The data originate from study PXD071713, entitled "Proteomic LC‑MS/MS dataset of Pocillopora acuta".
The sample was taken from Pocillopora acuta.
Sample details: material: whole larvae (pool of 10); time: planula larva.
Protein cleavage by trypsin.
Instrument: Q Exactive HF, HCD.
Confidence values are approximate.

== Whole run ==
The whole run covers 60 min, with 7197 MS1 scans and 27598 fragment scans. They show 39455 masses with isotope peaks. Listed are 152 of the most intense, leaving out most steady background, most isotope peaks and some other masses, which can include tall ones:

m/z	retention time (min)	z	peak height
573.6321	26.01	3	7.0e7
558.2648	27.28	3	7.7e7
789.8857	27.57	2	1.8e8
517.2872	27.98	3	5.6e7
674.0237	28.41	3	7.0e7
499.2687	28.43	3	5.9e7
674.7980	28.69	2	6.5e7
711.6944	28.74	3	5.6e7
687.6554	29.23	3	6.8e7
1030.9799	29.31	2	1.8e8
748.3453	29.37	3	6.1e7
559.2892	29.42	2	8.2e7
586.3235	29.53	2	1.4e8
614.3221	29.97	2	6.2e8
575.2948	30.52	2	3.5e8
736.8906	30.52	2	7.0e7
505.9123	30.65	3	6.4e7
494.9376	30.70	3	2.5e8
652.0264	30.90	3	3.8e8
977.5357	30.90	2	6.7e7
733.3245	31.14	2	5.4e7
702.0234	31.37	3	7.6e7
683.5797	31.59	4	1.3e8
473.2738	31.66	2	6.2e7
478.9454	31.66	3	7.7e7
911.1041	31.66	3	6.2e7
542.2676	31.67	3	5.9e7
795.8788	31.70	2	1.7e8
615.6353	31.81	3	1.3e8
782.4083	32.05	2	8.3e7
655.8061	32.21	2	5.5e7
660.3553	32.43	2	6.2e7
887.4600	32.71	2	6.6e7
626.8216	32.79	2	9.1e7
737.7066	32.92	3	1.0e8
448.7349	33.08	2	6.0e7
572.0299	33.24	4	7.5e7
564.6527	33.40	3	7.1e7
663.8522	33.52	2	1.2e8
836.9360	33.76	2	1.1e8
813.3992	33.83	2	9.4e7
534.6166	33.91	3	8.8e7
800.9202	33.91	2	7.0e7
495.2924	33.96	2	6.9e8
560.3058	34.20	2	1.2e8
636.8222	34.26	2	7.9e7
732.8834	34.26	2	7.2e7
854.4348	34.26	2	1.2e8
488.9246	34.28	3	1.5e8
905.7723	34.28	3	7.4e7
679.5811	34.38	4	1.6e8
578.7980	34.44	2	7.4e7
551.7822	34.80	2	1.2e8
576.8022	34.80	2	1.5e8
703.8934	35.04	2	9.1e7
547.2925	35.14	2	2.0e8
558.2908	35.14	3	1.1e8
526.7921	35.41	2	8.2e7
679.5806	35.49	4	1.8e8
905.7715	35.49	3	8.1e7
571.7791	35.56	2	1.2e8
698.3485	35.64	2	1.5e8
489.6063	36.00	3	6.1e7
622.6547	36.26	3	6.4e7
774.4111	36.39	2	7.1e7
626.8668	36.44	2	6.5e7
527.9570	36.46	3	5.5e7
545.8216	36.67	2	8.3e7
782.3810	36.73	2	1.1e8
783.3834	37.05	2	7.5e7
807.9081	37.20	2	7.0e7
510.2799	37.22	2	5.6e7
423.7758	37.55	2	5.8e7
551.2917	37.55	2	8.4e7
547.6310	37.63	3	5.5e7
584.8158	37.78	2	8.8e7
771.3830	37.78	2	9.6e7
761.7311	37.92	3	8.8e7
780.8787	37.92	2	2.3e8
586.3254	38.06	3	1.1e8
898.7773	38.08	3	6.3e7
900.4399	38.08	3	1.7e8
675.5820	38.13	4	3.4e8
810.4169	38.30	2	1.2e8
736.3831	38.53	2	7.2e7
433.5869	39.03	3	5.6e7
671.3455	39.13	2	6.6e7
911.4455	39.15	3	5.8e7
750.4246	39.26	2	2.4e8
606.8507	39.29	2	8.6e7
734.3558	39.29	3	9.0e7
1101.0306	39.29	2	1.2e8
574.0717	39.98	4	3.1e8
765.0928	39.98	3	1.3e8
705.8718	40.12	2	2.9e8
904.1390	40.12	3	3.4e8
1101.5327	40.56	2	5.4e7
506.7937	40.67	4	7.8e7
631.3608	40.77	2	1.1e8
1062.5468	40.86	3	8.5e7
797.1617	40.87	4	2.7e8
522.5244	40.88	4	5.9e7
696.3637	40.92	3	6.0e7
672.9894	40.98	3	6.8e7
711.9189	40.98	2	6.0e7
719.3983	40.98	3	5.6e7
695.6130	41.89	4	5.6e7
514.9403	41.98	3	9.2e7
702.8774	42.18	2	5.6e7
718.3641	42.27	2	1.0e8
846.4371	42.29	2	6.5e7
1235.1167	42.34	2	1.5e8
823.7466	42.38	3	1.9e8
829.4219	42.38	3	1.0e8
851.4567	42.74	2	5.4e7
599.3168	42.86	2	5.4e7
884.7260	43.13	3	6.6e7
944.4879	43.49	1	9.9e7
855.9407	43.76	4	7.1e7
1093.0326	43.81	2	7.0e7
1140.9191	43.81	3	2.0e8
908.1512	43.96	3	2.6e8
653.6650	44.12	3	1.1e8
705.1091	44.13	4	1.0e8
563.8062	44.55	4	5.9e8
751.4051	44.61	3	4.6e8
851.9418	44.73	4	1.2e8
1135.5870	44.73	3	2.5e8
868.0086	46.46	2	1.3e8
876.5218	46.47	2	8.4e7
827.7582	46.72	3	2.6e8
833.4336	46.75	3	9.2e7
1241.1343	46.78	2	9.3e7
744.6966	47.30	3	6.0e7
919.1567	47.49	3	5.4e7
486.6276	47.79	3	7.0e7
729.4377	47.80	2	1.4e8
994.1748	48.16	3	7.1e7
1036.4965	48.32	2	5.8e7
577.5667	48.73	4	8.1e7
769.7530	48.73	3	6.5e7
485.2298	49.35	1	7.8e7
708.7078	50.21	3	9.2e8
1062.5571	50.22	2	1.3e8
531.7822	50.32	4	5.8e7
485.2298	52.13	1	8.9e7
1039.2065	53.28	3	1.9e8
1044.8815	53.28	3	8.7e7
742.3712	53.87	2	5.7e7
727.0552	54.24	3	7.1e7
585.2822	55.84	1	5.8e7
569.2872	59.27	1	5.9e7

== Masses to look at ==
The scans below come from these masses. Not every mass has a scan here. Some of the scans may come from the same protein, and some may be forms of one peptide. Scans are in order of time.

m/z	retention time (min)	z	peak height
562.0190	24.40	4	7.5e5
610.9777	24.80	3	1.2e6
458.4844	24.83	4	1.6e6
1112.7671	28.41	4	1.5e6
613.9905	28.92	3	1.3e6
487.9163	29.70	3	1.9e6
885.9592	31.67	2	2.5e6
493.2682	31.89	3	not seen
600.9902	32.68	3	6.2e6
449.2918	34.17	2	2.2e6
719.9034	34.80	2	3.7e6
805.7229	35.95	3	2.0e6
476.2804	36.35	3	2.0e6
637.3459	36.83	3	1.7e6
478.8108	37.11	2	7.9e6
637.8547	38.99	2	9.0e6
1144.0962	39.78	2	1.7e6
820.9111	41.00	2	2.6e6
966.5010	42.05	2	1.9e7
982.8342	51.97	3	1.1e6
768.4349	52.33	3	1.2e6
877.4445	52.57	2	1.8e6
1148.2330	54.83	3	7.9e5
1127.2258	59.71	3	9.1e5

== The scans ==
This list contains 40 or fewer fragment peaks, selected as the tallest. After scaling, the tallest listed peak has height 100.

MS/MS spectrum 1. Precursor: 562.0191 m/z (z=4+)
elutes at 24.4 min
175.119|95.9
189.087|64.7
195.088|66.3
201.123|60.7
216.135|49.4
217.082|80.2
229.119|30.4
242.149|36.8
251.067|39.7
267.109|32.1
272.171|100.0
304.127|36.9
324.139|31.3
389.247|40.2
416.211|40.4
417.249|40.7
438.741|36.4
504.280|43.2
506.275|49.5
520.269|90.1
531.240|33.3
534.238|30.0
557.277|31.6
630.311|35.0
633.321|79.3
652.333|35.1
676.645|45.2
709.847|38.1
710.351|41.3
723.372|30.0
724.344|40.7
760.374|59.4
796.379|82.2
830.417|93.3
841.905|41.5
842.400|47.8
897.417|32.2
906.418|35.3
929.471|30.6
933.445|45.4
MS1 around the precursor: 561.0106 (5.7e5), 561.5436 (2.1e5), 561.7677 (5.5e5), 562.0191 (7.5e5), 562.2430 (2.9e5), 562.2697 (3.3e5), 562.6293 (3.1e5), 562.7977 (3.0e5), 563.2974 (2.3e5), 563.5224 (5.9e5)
Peak labels: [(175.119, "y1 +R"), (389.247, "y3 +TI"), (504.280, "y4 +D"), (633.321, "y5 +E"), (796.379, "y6 +Y"), (933.445, "y7 +H"), (652.333, "y10(2+) +KLE"), (709.847, "y11(2+) +D"), (760.374, "y12(2+) +T"), (841.905, "y13(2+) +Y"), (906.418, "y14(2+) +E"), (676.645, "y16(3+) +SE"), (216.135, "b2 +SK"), (724.344, "b12(2+)"), (897.417, "y14-H2O(2+)"), (710.351, "y11(2+)+i"), (842.400, "y13(2+)+i")]
Call: SKSEEYTDKLEHYEDTIR isolated at M+2 (0.99)
Source protein: Uncharacterized protein (pdam_00003622, A0A3M6V0Z0, Pocillopora damicornis)

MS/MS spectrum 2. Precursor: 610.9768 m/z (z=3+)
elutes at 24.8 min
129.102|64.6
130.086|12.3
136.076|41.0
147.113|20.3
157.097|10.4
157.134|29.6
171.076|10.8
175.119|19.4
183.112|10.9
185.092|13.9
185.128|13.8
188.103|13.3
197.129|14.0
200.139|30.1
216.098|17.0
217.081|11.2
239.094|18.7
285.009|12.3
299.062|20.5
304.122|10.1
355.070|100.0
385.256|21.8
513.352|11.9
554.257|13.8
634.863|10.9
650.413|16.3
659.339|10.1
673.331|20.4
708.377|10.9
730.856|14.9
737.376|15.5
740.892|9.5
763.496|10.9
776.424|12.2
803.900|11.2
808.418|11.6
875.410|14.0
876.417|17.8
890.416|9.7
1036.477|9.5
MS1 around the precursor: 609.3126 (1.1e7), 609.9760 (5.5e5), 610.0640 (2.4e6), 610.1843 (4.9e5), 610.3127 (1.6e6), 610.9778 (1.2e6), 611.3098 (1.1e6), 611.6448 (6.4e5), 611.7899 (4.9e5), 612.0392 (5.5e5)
Peak labels: [(175.119, "y1 +R"), (385.256, "y3 +PL"), (513.352, "y4 +K"), (650.413, "y5 +H"), (763.496, "y6 +L"), (634.863, "y10(2+)"), (708.377, "y11(2+) +M[+15.9949]"), (808.418, "y13(2+) +AE"), (216.098, "b2 +NT"), (776.424, "y13-CH4SO(2+)"), (188.103, "a2"), (136.076, "imm Y")]
Call: NTAEM[+15.9949]YDNILHKPLR (0.99)
Source protein: Uncharacterized protein (PMEA_00004075, A0AAU9WED0, Pocillopora meandrina)

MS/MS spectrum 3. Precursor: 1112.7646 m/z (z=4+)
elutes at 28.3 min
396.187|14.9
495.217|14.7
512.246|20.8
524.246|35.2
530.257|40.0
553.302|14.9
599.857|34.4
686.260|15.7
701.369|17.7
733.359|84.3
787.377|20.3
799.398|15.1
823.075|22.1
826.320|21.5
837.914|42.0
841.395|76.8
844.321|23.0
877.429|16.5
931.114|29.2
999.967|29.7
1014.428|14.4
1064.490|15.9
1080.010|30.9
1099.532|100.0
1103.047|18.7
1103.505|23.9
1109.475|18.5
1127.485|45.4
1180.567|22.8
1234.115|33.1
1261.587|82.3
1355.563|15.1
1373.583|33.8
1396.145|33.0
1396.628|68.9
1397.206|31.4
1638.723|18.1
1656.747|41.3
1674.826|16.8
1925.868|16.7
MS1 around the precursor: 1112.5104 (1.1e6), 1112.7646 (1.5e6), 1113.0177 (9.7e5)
Peak labels: none
Call: unidentified

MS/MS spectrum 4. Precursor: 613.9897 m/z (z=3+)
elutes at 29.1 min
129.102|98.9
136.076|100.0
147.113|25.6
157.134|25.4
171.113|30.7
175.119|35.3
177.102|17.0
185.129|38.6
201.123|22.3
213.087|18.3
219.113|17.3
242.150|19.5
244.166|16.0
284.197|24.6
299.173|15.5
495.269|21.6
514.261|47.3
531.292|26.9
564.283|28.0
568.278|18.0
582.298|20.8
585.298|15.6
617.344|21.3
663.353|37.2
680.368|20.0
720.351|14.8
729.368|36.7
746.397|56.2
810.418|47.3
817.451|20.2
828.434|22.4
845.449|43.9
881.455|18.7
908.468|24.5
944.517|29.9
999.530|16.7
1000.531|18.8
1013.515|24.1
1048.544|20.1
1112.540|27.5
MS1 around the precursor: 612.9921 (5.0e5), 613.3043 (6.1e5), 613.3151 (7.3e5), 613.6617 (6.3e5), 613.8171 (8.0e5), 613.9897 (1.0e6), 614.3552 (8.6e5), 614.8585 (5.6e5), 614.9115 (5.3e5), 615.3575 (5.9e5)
Peak labels: [(147.113, "y1 +K"), (495.269, "y4 +PNH"), (582.298, "y5 +S"), (729.368, "y6 +F"), (828.434, "y7 +V"), (1013.515, "y9 +GQ"), (663.353, "y12(2+) +ALQ"), (299.173, "b3 +QGL"), (514.261, "b5 +QS"), (585.298, "b6 +A"), (129.102, "y1-H2O"), (564.283, "y5-H2O"), (810.418, "y7-H2O"), (568.278, "b6-NH3"), (680.368, "b7-H2O")]
Call: QGLQSALQGQVFSPNHK isolated at M+1 (0.99)
Source protein: Serine/threonine-protein phosphatase (pdam_00017785, A0A3M6UNL7, Pocillopora damicornis)

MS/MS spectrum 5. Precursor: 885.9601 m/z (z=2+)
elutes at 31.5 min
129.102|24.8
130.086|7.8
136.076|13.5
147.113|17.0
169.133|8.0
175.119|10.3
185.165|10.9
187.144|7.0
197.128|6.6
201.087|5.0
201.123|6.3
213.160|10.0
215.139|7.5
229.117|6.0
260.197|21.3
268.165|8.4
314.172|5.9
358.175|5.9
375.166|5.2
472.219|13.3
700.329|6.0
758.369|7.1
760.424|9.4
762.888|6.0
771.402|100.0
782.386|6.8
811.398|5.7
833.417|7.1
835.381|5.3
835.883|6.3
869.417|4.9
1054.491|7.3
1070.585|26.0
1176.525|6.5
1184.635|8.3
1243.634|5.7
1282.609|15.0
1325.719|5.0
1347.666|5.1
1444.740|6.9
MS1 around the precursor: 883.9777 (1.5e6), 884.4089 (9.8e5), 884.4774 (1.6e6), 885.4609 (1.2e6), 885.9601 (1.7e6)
Peak labels: [(147.113, "y1 +K"), (260.197, "y2 +L"), (760.424, "y7"), (1070.585, "y10 +PNV"), (1184.635, "y11 +N"), (1444.740, "y13 +PY"), (771.402, "y14(2+) +P"), (229.117, "b2 +ID"), (700.329, "b6"), (1282.609, "b12"), (129.102, "y1-H2O"), (130.086, "y1-NH3"), (762.888, "y14-NH3(2+)"), (201.123, "a2"), (358.175, "internal PPY"), (375.166, "internal PYN"), (472.219, "internal PPYN"), (136.076, "imm Y")]
Call: IDPPYNPNVSGQLDLK isolated at M+1 (0.99)
Source protein: Uncharacterized protein (PMEA_00004075, A0AAU9WED0, Pocillopora meandrina)

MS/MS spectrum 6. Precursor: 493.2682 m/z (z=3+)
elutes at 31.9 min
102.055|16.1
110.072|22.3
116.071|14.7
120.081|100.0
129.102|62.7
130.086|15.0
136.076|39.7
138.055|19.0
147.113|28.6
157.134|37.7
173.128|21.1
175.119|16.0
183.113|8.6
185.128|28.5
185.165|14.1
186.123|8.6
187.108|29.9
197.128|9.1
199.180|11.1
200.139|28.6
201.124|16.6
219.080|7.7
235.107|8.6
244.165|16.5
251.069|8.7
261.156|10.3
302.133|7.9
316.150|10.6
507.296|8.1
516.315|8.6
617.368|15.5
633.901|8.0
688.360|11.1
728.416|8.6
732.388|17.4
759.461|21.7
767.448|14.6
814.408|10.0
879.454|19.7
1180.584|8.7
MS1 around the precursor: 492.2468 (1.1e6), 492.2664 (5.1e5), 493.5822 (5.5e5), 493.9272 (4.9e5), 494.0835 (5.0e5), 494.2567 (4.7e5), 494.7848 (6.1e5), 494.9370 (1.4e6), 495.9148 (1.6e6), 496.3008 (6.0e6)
Peak labels: [(147.113, "y1 +K"), (244.165, "y2 +P"), (516.315, "y5 +SGK"), (732.388, "y7 +DT"), (879.454, "y8 +F"), (1180.584, "y11 +SDV"), (185.128, "b2 +LA"), (129.102, "y1-H2O"), (130.086, "y1-NH3"), (157.134, "a2"), (302.133, "internal SDV"), (316.150, "internal ISD"), (120.081, "imm F")]
Call: LAISDVFDTSGKPK (0.99)
Source protein: Serine/threonine-protein phosphatase (pdam_00017785, A0A3M6UNL7, Pocillopora damicornis)

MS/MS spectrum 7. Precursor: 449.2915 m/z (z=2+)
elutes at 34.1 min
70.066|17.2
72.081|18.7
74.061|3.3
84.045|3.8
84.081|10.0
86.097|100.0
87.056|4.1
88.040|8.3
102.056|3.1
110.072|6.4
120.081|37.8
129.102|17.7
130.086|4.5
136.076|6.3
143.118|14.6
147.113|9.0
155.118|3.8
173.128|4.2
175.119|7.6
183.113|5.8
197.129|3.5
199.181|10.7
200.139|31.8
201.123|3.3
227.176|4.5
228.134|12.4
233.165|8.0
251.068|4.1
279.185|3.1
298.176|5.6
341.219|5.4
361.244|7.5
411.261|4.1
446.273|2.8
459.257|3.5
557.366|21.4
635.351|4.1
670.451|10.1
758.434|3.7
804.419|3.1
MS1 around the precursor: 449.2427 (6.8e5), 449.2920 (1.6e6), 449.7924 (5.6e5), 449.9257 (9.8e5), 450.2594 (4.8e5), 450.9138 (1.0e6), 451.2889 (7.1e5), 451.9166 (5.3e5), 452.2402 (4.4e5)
Peak labels: [(147.113, "y1 +K"), (361.244, "y3 +TL"), (557.366, "y5 +PV"), (279.185, "y5(2+)"), (670.451, "y6 +L"), (228.134, "b2 +NL"), (341.219, "b3 +L"), (129.102, "y1-H2O"), (130.086, "y1-NH3"), (87.056, "a1"), (200.139, "a2"), (173.128, "internal VT-CO"), (183.113, "internal VT-H2O"), (197.129, "internal PV"), (199.181, "internal LL-CO"), (201.123, "internal VT"), (227.176, "internal LL"), (298.176, "internal PVT"), (411.261, "internal LPVT"), (70.066, "imm P"), (72.081, "imm V"), (74.061, "imm T"), (84.081, "imm K-NH3"), (86.097, "imm L/I")]
Call: NLLPVTLK (0.95)
Source protein: a variant or close relative of protein-glutamine gamma-glutamyltransferase (PMEA_00035050, A0AAU9WAX3, Pocillopora meandrina)

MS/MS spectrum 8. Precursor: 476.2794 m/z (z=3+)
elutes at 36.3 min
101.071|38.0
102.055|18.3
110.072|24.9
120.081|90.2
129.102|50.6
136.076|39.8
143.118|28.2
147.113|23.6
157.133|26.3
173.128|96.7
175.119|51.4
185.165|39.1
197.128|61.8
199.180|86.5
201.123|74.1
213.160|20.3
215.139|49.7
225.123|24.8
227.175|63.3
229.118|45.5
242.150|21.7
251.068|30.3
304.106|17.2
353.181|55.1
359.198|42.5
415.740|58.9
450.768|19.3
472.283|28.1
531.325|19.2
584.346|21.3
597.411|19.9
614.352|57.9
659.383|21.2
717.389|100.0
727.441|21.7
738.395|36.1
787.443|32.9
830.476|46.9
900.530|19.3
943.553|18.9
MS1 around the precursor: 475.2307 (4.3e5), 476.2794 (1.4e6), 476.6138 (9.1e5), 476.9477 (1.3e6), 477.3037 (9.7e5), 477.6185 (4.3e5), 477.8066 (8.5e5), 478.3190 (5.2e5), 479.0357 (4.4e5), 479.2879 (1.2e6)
Peak labels: [(175.119, "y1 +R"), (531.325, "y4 +LKD"), (717.389, "y6 +GE"), (359.198, "y6(2+)"), (830.476, "y7 +I"), (415.740, "y7(2+)"), (943.553, "y8 +L"), (472.283, "y8(2+)"), (584.346, "y10-NH3(2+)"), (225.123, "b2-H2O"), (353.181, "b3-H2O"), (102.055, "a1"), (215.139, "a2"), (101.071, "imm Q")]
Call: ELQLLIGELKDR (0.90)
Source protein: Coiled-coil domain-containing protein 62 (pdam_00009612, A0A3M6U045, Pocillopora damicornis)

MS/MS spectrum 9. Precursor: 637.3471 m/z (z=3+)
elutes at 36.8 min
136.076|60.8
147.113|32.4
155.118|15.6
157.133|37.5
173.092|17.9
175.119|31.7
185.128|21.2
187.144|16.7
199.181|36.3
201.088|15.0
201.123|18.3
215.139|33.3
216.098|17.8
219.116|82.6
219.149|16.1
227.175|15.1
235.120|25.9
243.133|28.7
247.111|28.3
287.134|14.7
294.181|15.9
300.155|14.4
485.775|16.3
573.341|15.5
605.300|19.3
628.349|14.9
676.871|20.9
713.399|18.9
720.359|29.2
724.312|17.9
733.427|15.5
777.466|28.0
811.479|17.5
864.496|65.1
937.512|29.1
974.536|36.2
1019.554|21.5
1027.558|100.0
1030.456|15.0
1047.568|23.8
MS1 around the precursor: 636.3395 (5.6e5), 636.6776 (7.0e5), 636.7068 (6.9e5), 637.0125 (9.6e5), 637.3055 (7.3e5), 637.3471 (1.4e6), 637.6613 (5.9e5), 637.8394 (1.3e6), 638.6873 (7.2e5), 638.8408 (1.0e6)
Peak labels: [(147.113, "y1 +K"), (573.341, "y6"), (720.359, "y7 +M[+15.9949]"), (1019.554, "y10 +SVL"), (628.349, "y12(2+) +HV"), (676.871, "y13(2+) +P"), (733.427, "y14(2+) +I"), (201.088, "b2 +EA"), (201.123, "y2-NH3"), (173.092, "a2")]
Call: EALEIPHVSVLM[+15.9949]GANLAK isolated at M+2 (0.90)
Source protein: Glycerol-3-phosphate dehydrogenase [NAD(+)] (pdam_00009850, A0A3M6TLH7, Pocillopora damicornis)

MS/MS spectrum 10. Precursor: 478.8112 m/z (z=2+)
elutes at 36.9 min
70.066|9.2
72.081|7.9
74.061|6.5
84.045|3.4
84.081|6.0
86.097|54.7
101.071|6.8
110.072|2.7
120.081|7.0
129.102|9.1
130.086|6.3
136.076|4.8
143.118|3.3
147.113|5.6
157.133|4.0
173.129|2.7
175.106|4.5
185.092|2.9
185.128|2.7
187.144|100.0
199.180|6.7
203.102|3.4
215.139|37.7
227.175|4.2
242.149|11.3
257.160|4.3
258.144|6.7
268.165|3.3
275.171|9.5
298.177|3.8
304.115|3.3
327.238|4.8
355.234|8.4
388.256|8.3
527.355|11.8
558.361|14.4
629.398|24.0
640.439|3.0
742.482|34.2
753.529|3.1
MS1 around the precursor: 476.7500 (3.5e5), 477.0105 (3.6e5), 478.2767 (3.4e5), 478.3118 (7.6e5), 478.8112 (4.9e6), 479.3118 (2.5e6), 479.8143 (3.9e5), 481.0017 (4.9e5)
Peak labels: [(147.113, "y1 +K"), (275.171, "y2 +Q"), (388.256, "y3 +L"), (558.361, "y5 +GL"), (629.398, "y6 +A"), (742.482, "y7 +L"), (215.139, "b2 +TL"), (129.102, "y1-H2O"), (130.086, "y1-NH3"), (257.160, "y2-H2O"), (258.144, "y2-NH3"), (74.061, "a1"), (187.144, "a2"), (157.133, "internal LA-CO"), (185.128, "internal LA"), (199.180, "internal LL-CO"), (227.175, "internal LL"), (242.149, "internal LQ"), (355.234, "internal LLQ"), (84.045, "imm Q-NH3"), (84.081, "imm K-NH3"), (86.097, "imm L/I"), (101.071, "imm Q")]
Call: TLLAGLLQK (0.99)
Source protein: Uncharacterized protein (PMEA_00004075, A0AAU9WED0, Pocillopora meandrina)

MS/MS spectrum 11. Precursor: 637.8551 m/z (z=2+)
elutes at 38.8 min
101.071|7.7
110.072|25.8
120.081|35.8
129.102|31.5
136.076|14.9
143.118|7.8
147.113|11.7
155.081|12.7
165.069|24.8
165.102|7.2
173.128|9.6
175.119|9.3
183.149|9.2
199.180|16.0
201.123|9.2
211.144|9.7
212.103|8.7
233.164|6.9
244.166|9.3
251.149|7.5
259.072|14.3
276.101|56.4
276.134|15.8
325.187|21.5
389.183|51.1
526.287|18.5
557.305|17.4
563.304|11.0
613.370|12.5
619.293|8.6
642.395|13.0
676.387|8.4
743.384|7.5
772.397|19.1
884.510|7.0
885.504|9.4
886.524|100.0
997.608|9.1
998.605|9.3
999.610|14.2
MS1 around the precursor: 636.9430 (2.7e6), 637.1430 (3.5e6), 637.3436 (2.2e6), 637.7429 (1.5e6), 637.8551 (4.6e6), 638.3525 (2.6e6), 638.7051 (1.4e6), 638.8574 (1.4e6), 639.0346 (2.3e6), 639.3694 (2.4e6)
Peak labels: [(147.113, "y1 +K"), (563.304, "y5"), (676.387, "y6 +L"), (886.524, "y8 +PL"), (999.610, "y9 +I"), (276.101, "b2 +M[+15.9949]Q"), (389.183, "b3 +I"), (129.102, "y1-H2O"), (212.103, "b2-CH4SO"), (259.072, "b2-NH3"), (325.187, "b3-CH4SO"), (526.287, "internal PLLSD"), (101.071, "imm Q")]
Call: M[+15.9949]QIPLLSDITK (0.99)
Source protein: Phosphoinositide phospholipase C (PMEA_00006877, A0AAU9WHW3, Pocillopora meandrina)

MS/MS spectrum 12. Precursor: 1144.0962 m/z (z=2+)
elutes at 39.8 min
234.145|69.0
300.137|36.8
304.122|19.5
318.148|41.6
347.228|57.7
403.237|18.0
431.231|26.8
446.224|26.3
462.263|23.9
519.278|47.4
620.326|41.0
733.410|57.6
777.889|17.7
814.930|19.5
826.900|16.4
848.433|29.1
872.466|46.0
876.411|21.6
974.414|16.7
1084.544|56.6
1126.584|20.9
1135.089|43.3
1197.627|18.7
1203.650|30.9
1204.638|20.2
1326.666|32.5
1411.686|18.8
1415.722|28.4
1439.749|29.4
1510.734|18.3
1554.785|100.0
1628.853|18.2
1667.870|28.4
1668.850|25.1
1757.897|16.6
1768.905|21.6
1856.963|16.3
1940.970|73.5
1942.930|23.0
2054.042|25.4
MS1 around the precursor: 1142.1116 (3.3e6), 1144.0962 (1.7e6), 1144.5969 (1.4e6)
Peak labels: [(234.145, "y2 +SK"), (347.228, "y3 +L"), (462.263, "y4 +D"), (519.278, "y5 +G"), (620.326, "y6 +T"), (733.410, "y7 +L"), (848.433, "y8 +D"), (1203.650, "y11 +IEL"), (1415.722, "y13 +PD"), (1628.853, "y15 +GR"), (814.930, "y15(2+)"), (1757.897, "y16 +E"), (1856.963, "y17 +V"), (318.148, "b3 +MSV"), (431.231, "b4 +I"), (872.466, "b8"), (1084.544, "b10 +PD"), (1197.627, "b11 +I"), (1326.666, "b12 +E"), (1439.749, "b13 +L"), (1554.785, "b14 +D"), (777.889, "b14(2+)"), (1667.870, "b15 +L"), (1768.905, "b16 +T"), (1940.970, "b18 +GD"), (2054.042, "b19 +L"), (300.137, "b3-H2O"), (403.237, "a4"), (1135.089, "precursor-H2O(2+)")]
Call: MSVIVEGRPDIELDLTGDLSK (0.99)
Source protein: Rho GDP-dissociation inhibitor 3 (pdam_00000528, A0A3M6TY20, Pocillopora damicornis)

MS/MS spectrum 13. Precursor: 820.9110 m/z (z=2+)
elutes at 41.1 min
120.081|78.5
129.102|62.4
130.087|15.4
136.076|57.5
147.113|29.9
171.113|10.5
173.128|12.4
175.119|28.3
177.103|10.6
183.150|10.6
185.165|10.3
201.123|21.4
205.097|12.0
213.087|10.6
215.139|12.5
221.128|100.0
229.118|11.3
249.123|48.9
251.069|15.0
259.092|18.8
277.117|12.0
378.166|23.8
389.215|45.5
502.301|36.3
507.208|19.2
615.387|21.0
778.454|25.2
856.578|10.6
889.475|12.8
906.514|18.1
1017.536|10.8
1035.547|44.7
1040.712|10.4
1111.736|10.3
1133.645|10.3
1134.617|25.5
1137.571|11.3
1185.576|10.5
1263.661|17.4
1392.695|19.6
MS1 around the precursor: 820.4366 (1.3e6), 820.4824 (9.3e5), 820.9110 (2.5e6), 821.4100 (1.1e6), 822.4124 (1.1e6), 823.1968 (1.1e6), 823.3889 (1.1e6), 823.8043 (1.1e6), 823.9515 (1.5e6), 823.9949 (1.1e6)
Peak labels: [(147.113, "y1 +K"), (389.215, "y4 +GGQ"), (502.301, "y5 +L"), (615.387, "y6 +I"), (778.454, "y7 +Y"), (906.514, "y8 +Q"), (1035.547, "y9 +E"), (1134.617, "y10 +V"), (1263.661, "y11 +E"), (1392.695, "y12 +E"), (249.123, "b2 +TF"), (378.166, "b3 +E"), (507.208, "b4 +E"), (129.102, "y1-H2O"), (130.087, "y1-NH3"), (889.475, "y8-NH3"), (1017.536, "y9-H2O"), (221.128, "a2"), (171.113, "internal LG"), (201.123, "internal EV-CO"), (229.118, "internal EV"), (259.092, "internal EE"), (277.117, "internal FE"), (120.081, "imm F"), (136.076, "imm Y")]
Call: TFEEVEQYILGGQK (0.99)
Source protein: Glycerol-3-phosphate dehydrogenase [NAD(+)] (pdam_00009850, A0A3M6TLH7, Pocillopora damicornis)

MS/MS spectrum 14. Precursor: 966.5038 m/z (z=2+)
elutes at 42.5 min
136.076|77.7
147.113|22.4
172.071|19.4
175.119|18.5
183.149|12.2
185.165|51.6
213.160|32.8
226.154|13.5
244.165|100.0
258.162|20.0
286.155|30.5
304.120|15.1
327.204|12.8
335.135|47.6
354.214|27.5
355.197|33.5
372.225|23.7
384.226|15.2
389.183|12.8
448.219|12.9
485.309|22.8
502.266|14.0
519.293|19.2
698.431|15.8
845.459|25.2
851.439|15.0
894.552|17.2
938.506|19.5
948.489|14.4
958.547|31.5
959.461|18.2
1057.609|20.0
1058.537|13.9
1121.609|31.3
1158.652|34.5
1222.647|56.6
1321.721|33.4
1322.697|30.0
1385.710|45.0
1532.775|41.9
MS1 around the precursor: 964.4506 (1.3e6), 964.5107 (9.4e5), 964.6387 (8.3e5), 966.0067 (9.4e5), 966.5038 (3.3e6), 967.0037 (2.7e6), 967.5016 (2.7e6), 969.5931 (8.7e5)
Peak labels: [(175.119, "y1 +R"), (959.461, "y8"), (1058.537, "y9 +V"), (1532.775, "y13"), (286.155, "b2 +WV"), (258.162, "a2"), (136.076, "imm Y")]
Call: WVIPLTYVTQQNPSER isolated at M+1 (0.70)
Source protein: Aminopeptidase (pdam_00010538, A0A3M6V568, Pocillopora damicornis), if the peptide is right

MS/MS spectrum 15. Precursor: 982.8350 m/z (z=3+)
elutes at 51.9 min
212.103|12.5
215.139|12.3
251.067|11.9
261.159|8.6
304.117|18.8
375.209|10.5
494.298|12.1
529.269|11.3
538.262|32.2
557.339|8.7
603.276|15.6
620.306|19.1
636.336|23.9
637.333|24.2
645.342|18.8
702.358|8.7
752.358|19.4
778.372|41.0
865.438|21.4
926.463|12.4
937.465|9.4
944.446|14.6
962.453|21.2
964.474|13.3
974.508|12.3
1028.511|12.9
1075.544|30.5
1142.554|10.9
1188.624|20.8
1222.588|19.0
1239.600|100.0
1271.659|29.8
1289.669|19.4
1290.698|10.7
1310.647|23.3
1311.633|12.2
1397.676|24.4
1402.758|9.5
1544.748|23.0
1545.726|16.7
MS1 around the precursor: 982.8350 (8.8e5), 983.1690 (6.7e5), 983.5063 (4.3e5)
Peak labels: [(261.159, "y2 +NK"), (538.262, "y4 +YN"), (637.333, "y5 +V"), (752.358, "y6 +D"), (865.438, "y7 +L"), (1028.511, "y8 +Y"), (1142.554, "y9 +N"), (1239.600, "y10 +P"), (620.306, "y10(2+)"), (1310.647, "y11 +A"), (1397.676, "y12 +S"), (1544.748, "y13 +F"), (778.372, "b7"), (962.453, "b9 +PS"), (1075.544, "b10 +L"), (1188.624, "b11 +I"), (1289.669, "b12 +T"), (645.342, "b12(2+)"), (1402.758, "b13 +I"), (1222.588, "y10-NH3"), (944.446, "b9-H2O"), (529.269, "b10-H2O(2+)"), (1271.659, "b12-H2O"), (636.336, "b12-H2O(2+)"), (212.103, "internal PN"), (215.139, "internal IT"), (603.276, "internal PNYLD")]
Call: KSQETGFPSLITIFSAPNYLDVYNNK (0.99)
Source protein: Serine/threonine-protein phosphatase (pdam_00017785, A0A3M6UNL7, Pocillopora damicornis)

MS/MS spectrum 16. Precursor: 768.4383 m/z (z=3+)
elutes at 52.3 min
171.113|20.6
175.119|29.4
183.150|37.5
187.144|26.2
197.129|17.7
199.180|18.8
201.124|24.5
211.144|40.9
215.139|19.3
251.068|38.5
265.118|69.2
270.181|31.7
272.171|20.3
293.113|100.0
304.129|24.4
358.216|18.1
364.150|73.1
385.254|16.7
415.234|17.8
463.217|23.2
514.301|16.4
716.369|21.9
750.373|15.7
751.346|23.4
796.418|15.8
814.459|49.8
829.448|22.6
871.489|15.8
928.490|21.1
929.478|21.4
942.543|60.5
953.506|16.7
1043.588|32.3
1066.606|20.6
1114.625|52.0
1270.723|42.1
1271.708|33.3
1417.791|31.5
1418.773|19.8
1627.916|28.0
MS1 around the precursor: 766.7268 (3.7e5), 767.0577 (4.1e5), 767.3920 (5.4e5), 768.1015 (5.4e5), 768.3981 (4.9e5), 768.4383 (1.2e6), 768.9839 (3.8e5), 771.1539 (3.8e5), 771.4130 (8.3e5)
Peak labels: [(942.543, "y8"), (1043.588, "y9 +T"), (1114.625, "y10 +A"), (1270.723, "y12 +GV"), (1417.791, "y13 +F"), (1627.916, "y15 +PL"), (814.459, "y15(2+)"), (293.113, "b2 +YE"), (364.150, "b3 +A"), (463.217, "b4 +V"), (265.118, "a2"), (171.113, "internal AV"), (183.150, "internal LP-CO"), (187.144, "internal TI-CO"), (197.129, "internal TI-H2O"), (201.124, "internal IS"), (211.144, "internal LP"), (215.139, "internal TI"), (270.181, "internal AVV"), (415.234, "internal PLFG"), (514.301, "internal PLFGV")]
Call: YEAVVLPLFGVATPFHISTIK isolated at M+1 (0.90)
Source protein: FACT complex subunit (pdam_00014560, A0A3M6TPQ5, Pocillopora damicornis)

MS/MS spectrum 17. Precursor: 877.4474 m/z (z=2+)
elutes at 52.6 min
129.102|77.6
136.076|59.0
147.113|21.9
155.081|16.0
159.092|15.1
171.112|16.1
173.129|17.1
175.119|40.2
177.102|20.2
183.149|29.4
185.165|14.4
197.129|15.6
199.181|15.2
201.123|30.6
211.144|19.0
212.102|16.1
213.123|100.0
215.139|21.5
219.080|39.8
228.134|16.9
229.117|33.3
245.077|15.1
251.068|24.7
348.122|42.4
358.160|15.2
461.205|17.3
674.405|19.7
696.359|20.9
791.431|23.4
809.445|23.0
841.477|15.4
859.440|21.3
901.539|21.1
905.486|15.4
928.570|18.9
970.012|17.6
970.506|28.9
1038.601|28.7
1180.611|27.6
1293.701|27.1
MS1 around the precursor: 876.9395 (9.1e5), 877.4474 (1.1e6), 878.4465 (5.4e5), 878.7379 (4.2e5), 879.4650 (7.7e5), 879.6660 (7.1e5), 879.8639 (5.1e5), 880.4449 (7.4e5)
Peak labels: [(147.113, "y1 +K"), (696.359, "y6"), (809.445, "y7 +L"), (1180.611, "y10 +EEI"), (1293.701, "y11 +L"), (219.080, "b2 +M[+15.9949]A"), (348.122, "b3 +E"), (461.205, "b4 +I"), (129.102, "y1-H2O"), (791.431, "y7-H2O"), (905.486, "y8-NH3"), (155.081, "b2-CH4SO"), (136.076, "imm Y")]
Call: M[+15.9949]AEILEEILGDTLYK (0.99)
Source protein: Phosphoinositide phospholipase C (PMEA_00006877, A0AAU9WHW3, Pocillopora meandrina)

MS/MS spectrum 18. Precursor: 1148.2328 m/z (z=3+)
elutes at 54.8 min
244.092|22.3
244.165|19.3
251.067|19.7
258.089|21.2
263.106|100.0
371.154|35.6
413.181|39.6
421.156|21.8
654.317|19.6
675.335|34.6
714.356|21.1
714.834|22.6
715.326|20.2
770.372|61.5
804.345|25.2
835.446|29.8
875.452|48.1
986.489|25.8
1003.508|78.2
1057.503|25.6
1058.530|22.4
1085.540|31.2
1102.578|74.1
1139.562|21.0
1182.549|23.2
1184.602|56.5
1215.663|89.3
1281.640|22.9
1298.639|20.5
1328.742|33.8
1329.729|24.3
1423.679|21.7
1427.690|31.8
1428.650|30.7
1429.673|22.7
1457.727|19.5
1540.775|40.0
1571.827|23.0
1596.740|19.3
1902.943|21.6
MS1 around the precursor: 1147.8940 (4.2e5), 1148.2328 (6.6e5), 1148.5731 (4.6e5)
Peak labels: [(675.335, "y5"), (875.452, "y7 +TV"), (1003.508, "y8 +Q"), (1102.578, "y9 +V"), (1215.663, "y10 +L"), (1328.742, "y11 +I"), (1571.827, "y13 +NE"), (1902.943, "y16 +SDQ[+0.9840]"), (835.446, "b7"), (1085.540, "b9 +SY"), (1184.602, "b10 +V"), (1298.639, "b11 +N"), (1427.690, "b12 +E"), (714.356, "b12(2+)"), (1540.775, "b13 +L"), (986.489, "y8-NH3"), (1281.640, "b11-NH3"), (244.092, "internal NE")]
Call: HQLQSLQSYVNELSDQ[+0.9840]NEILVQTVEELER (0.40); HQLQSLQSYVNELSDQNEILVQTVEELER isolated at M+1 (0.35); HQLQSLQSYVNELSDQN[+0.9840]EILVQTVEELER (0.10)
Source protein: Uncharacterized protein (pdam_00003622, A0A3M6V0Z0, Pocillopora damicornis)

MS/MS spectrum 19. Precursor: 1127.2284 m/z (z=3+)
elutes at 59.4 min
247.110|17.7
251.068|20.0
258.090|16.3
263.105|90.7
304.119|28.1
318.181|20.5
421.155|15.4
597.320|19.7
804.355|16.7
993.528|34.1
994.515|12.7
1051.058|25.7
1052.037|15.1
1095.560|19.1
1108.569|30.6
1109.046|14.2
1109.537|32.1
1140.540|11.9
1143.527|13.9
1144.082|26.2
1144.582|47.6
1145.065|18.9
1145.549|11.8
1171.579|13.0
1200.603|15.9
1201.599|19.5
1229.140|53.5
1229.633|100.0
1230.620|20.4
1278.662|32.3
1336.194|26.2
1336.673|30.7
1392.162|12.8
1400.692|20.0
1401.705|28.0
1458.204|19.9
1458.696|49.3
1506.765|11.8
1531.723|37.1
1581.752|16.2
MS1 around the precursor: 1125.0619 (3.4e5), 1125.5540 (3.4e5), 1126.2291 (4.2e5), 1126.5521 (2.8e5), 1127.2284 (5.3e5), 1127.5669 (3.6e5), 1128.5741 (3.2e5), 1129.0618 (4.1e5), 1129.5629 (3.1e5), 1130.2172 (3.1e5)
Peak labels: [(597.320, "y10(2+)"), (993.528, "y17(2+)"), (1051.058, "y18(2+) +D"), (1108.569, "y19(2+) +D"), (1144.082, "y20(2+) +A"), (1200.603, "y21(2+) +I"), (1229.140, "y22(2+) +G"), (1278.662, "y23(2+) +V"), (1336.194, "y24(2+) +D"), (1400.692, "y25(2+) +E"), (1458.204, "y26(2+) +D"), (1531.723, "y27(2+) +F"), (318.181, "b3 +FAV"), (1392.162, "y25-NH3(2+)"), (1144.582, "y20(2+)+i"), (1229.633, "y22(2+)+i"), (1458.696, "y26(2+)+i")]
Call: FAVFDEDVGIADDFIGQFSIPFTSLRPGYR (0.90)
Source protein: Phosphoinositide phospholipase C (PMEA_00006877, A0AAU9WHW3, Pocillopora meandrina)

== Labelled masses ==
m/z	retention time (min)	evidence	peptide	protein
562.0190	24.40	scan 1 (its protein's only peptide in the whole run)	SKSEEYTDKLEHYEDTIR isolated at M+2	Uncharacterized protein (A0A3M6V0Z0) (rests on one peptide)
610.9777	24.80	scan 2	NTAEM[+15.9949]YDNILHKPLR	Uncharacterized protein (A0AAU9WED0)
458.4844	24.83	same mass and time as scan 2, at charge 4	NTAEM[+15.9949]YDNILHKPLR	Uncharacterized protein (A0AAU9WED0)
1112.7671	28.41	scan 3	unlabelled	-
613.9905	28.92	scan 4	QGLQSALQGQVFSPNHK isolated at M+1	Serine/threonine-protein phosphatase (A0A3M6UNL7)
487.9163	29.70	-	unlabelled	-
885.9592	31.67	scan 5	IDPPYNPNVSGQLDLK isolated at M+1	Uncharacterized protein (A0AAU9WED0)
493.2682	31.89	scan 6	LAISDVFDTSGKPK	Serine/threonine-protein phosphatase (A0A3M6UNL7)
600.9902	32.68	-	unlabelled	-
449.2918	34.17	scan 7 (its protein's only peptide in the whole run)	NLLPVTLK	a variant or close relative of protein-glutamine gamma-glutamyltransferase (A0AAU9WAX3) (rests on one peptide)
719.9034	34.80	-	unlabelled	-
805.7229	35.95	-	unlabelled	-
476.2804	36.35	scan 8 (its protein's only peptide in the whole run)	ELQLLIGELKDR	Coiled-coil domain-containing protein 62 (A0A3M6U045) (rests on one peptide)
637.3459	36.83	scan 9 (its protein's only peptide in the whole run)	EALEIPHVSVLM[+15.9949]GANLAK isolated at M+2	Glycerol-3-phosphate dehydrogenase [NAD(+)] (A0A3M6TLH7) (rests on one peptide)
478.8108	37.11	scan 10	TLLAGLLQK	Uncharacterized protein (A0AAU9WED0)
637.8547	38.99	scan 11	M[+15.9949]QIPLLSDITK	Phosphoinositide phospholipase C (A0AAU9WHW3)
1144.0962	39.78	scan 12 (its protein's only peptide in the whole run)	MSVIVEGRPDIELDLTGDLSK	Rho GDP-dissociation inhibitor 3 (A0A3M6TY20) (rests on one peptide)
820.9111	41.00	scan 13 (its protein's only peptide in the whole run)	TFEEVEQYILGGQK	Glycerol-3-phosphate dehydrogenase [NAD(+)] (A0A3M6TLH7) (rests on one peptide)
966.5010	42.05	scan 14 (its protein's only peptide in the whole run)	WVIPLTYVTQQNPSER isolated at M+1 (uncertain)	Aminopeptidase (A0A3M6V568), if the peptide is right (rests on one peptide)
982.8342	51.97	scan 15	KSQETGFPSLITIFSAPNYLDVYNNK	Serine/threonine-protein phosphatase (A0A3M6UNL7)
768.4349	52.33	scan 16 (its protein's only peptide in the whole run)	YEAVVLPLFGVATPFHISTIK isolated at M+1	FACT complex subunit (A0A3M6TPQ5) (rests on one peptide)
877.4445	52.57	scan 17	M[+15.9949]AEILEEILGDTLYK	Phosphoinositide phospholipase C (A0AAU9WHW3)
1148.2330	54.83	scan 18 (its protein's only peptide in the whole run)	HQLQSLQSYVNELSDQ[+0.9840]NEILVQTVEELER (uncertain)	Uncharacterized protein (A0A3M6V0Z0) (rests on one peptide)
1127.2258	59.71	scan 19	FAVFDEDVGIADDFIGQFSIPFTSLRPGYR	Phosphoinositide phospholipase C (A0AAU9WHW3)

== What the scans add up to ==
- Scans 1 and 18: 2 peptides of Uncharacterized protein (pdam_00003622, A0A3M6V0Z0, Pocillopora damicornis). These scans cover residues 60-88 and 827-844 of its 2149 residues.
- Scans 2, 5 and 10: 3 peptides of Uncharacterized protein (PMEA_00004075, A0AAU9WED0, Pocillopora meandrina). These scans cover residues 359-373, 384-392 and 426-441 of its 489 residues.
- Scans 4, 6 and 15: 3 peptides of Serine/threonine-protein phosphatase (pdam_00017785, A0A3M6UNL7, Pocillopora damicornis). These scans cover residues 26-39, 290-315 and 438-454 of its 484 residues.
- Scans 9 and 13: 2 peptides of Glycerol-3-phosphate dehydrogenase [NAD(+)] (pdam_00009850, A0A3M6TLH7, Pocillopora damicornis). These scans cover residues 4-21 and 148-161 of its 211 residues.
- Scans 11, 17 and 19: 3 peptides of Phosphoinositide phospholipase C (PMEA_00006877, A0AAU9WHW3, Pocillopora meandrina). These scans cover residues 381-395, 743-772 and 910-920 of its 1008 residues.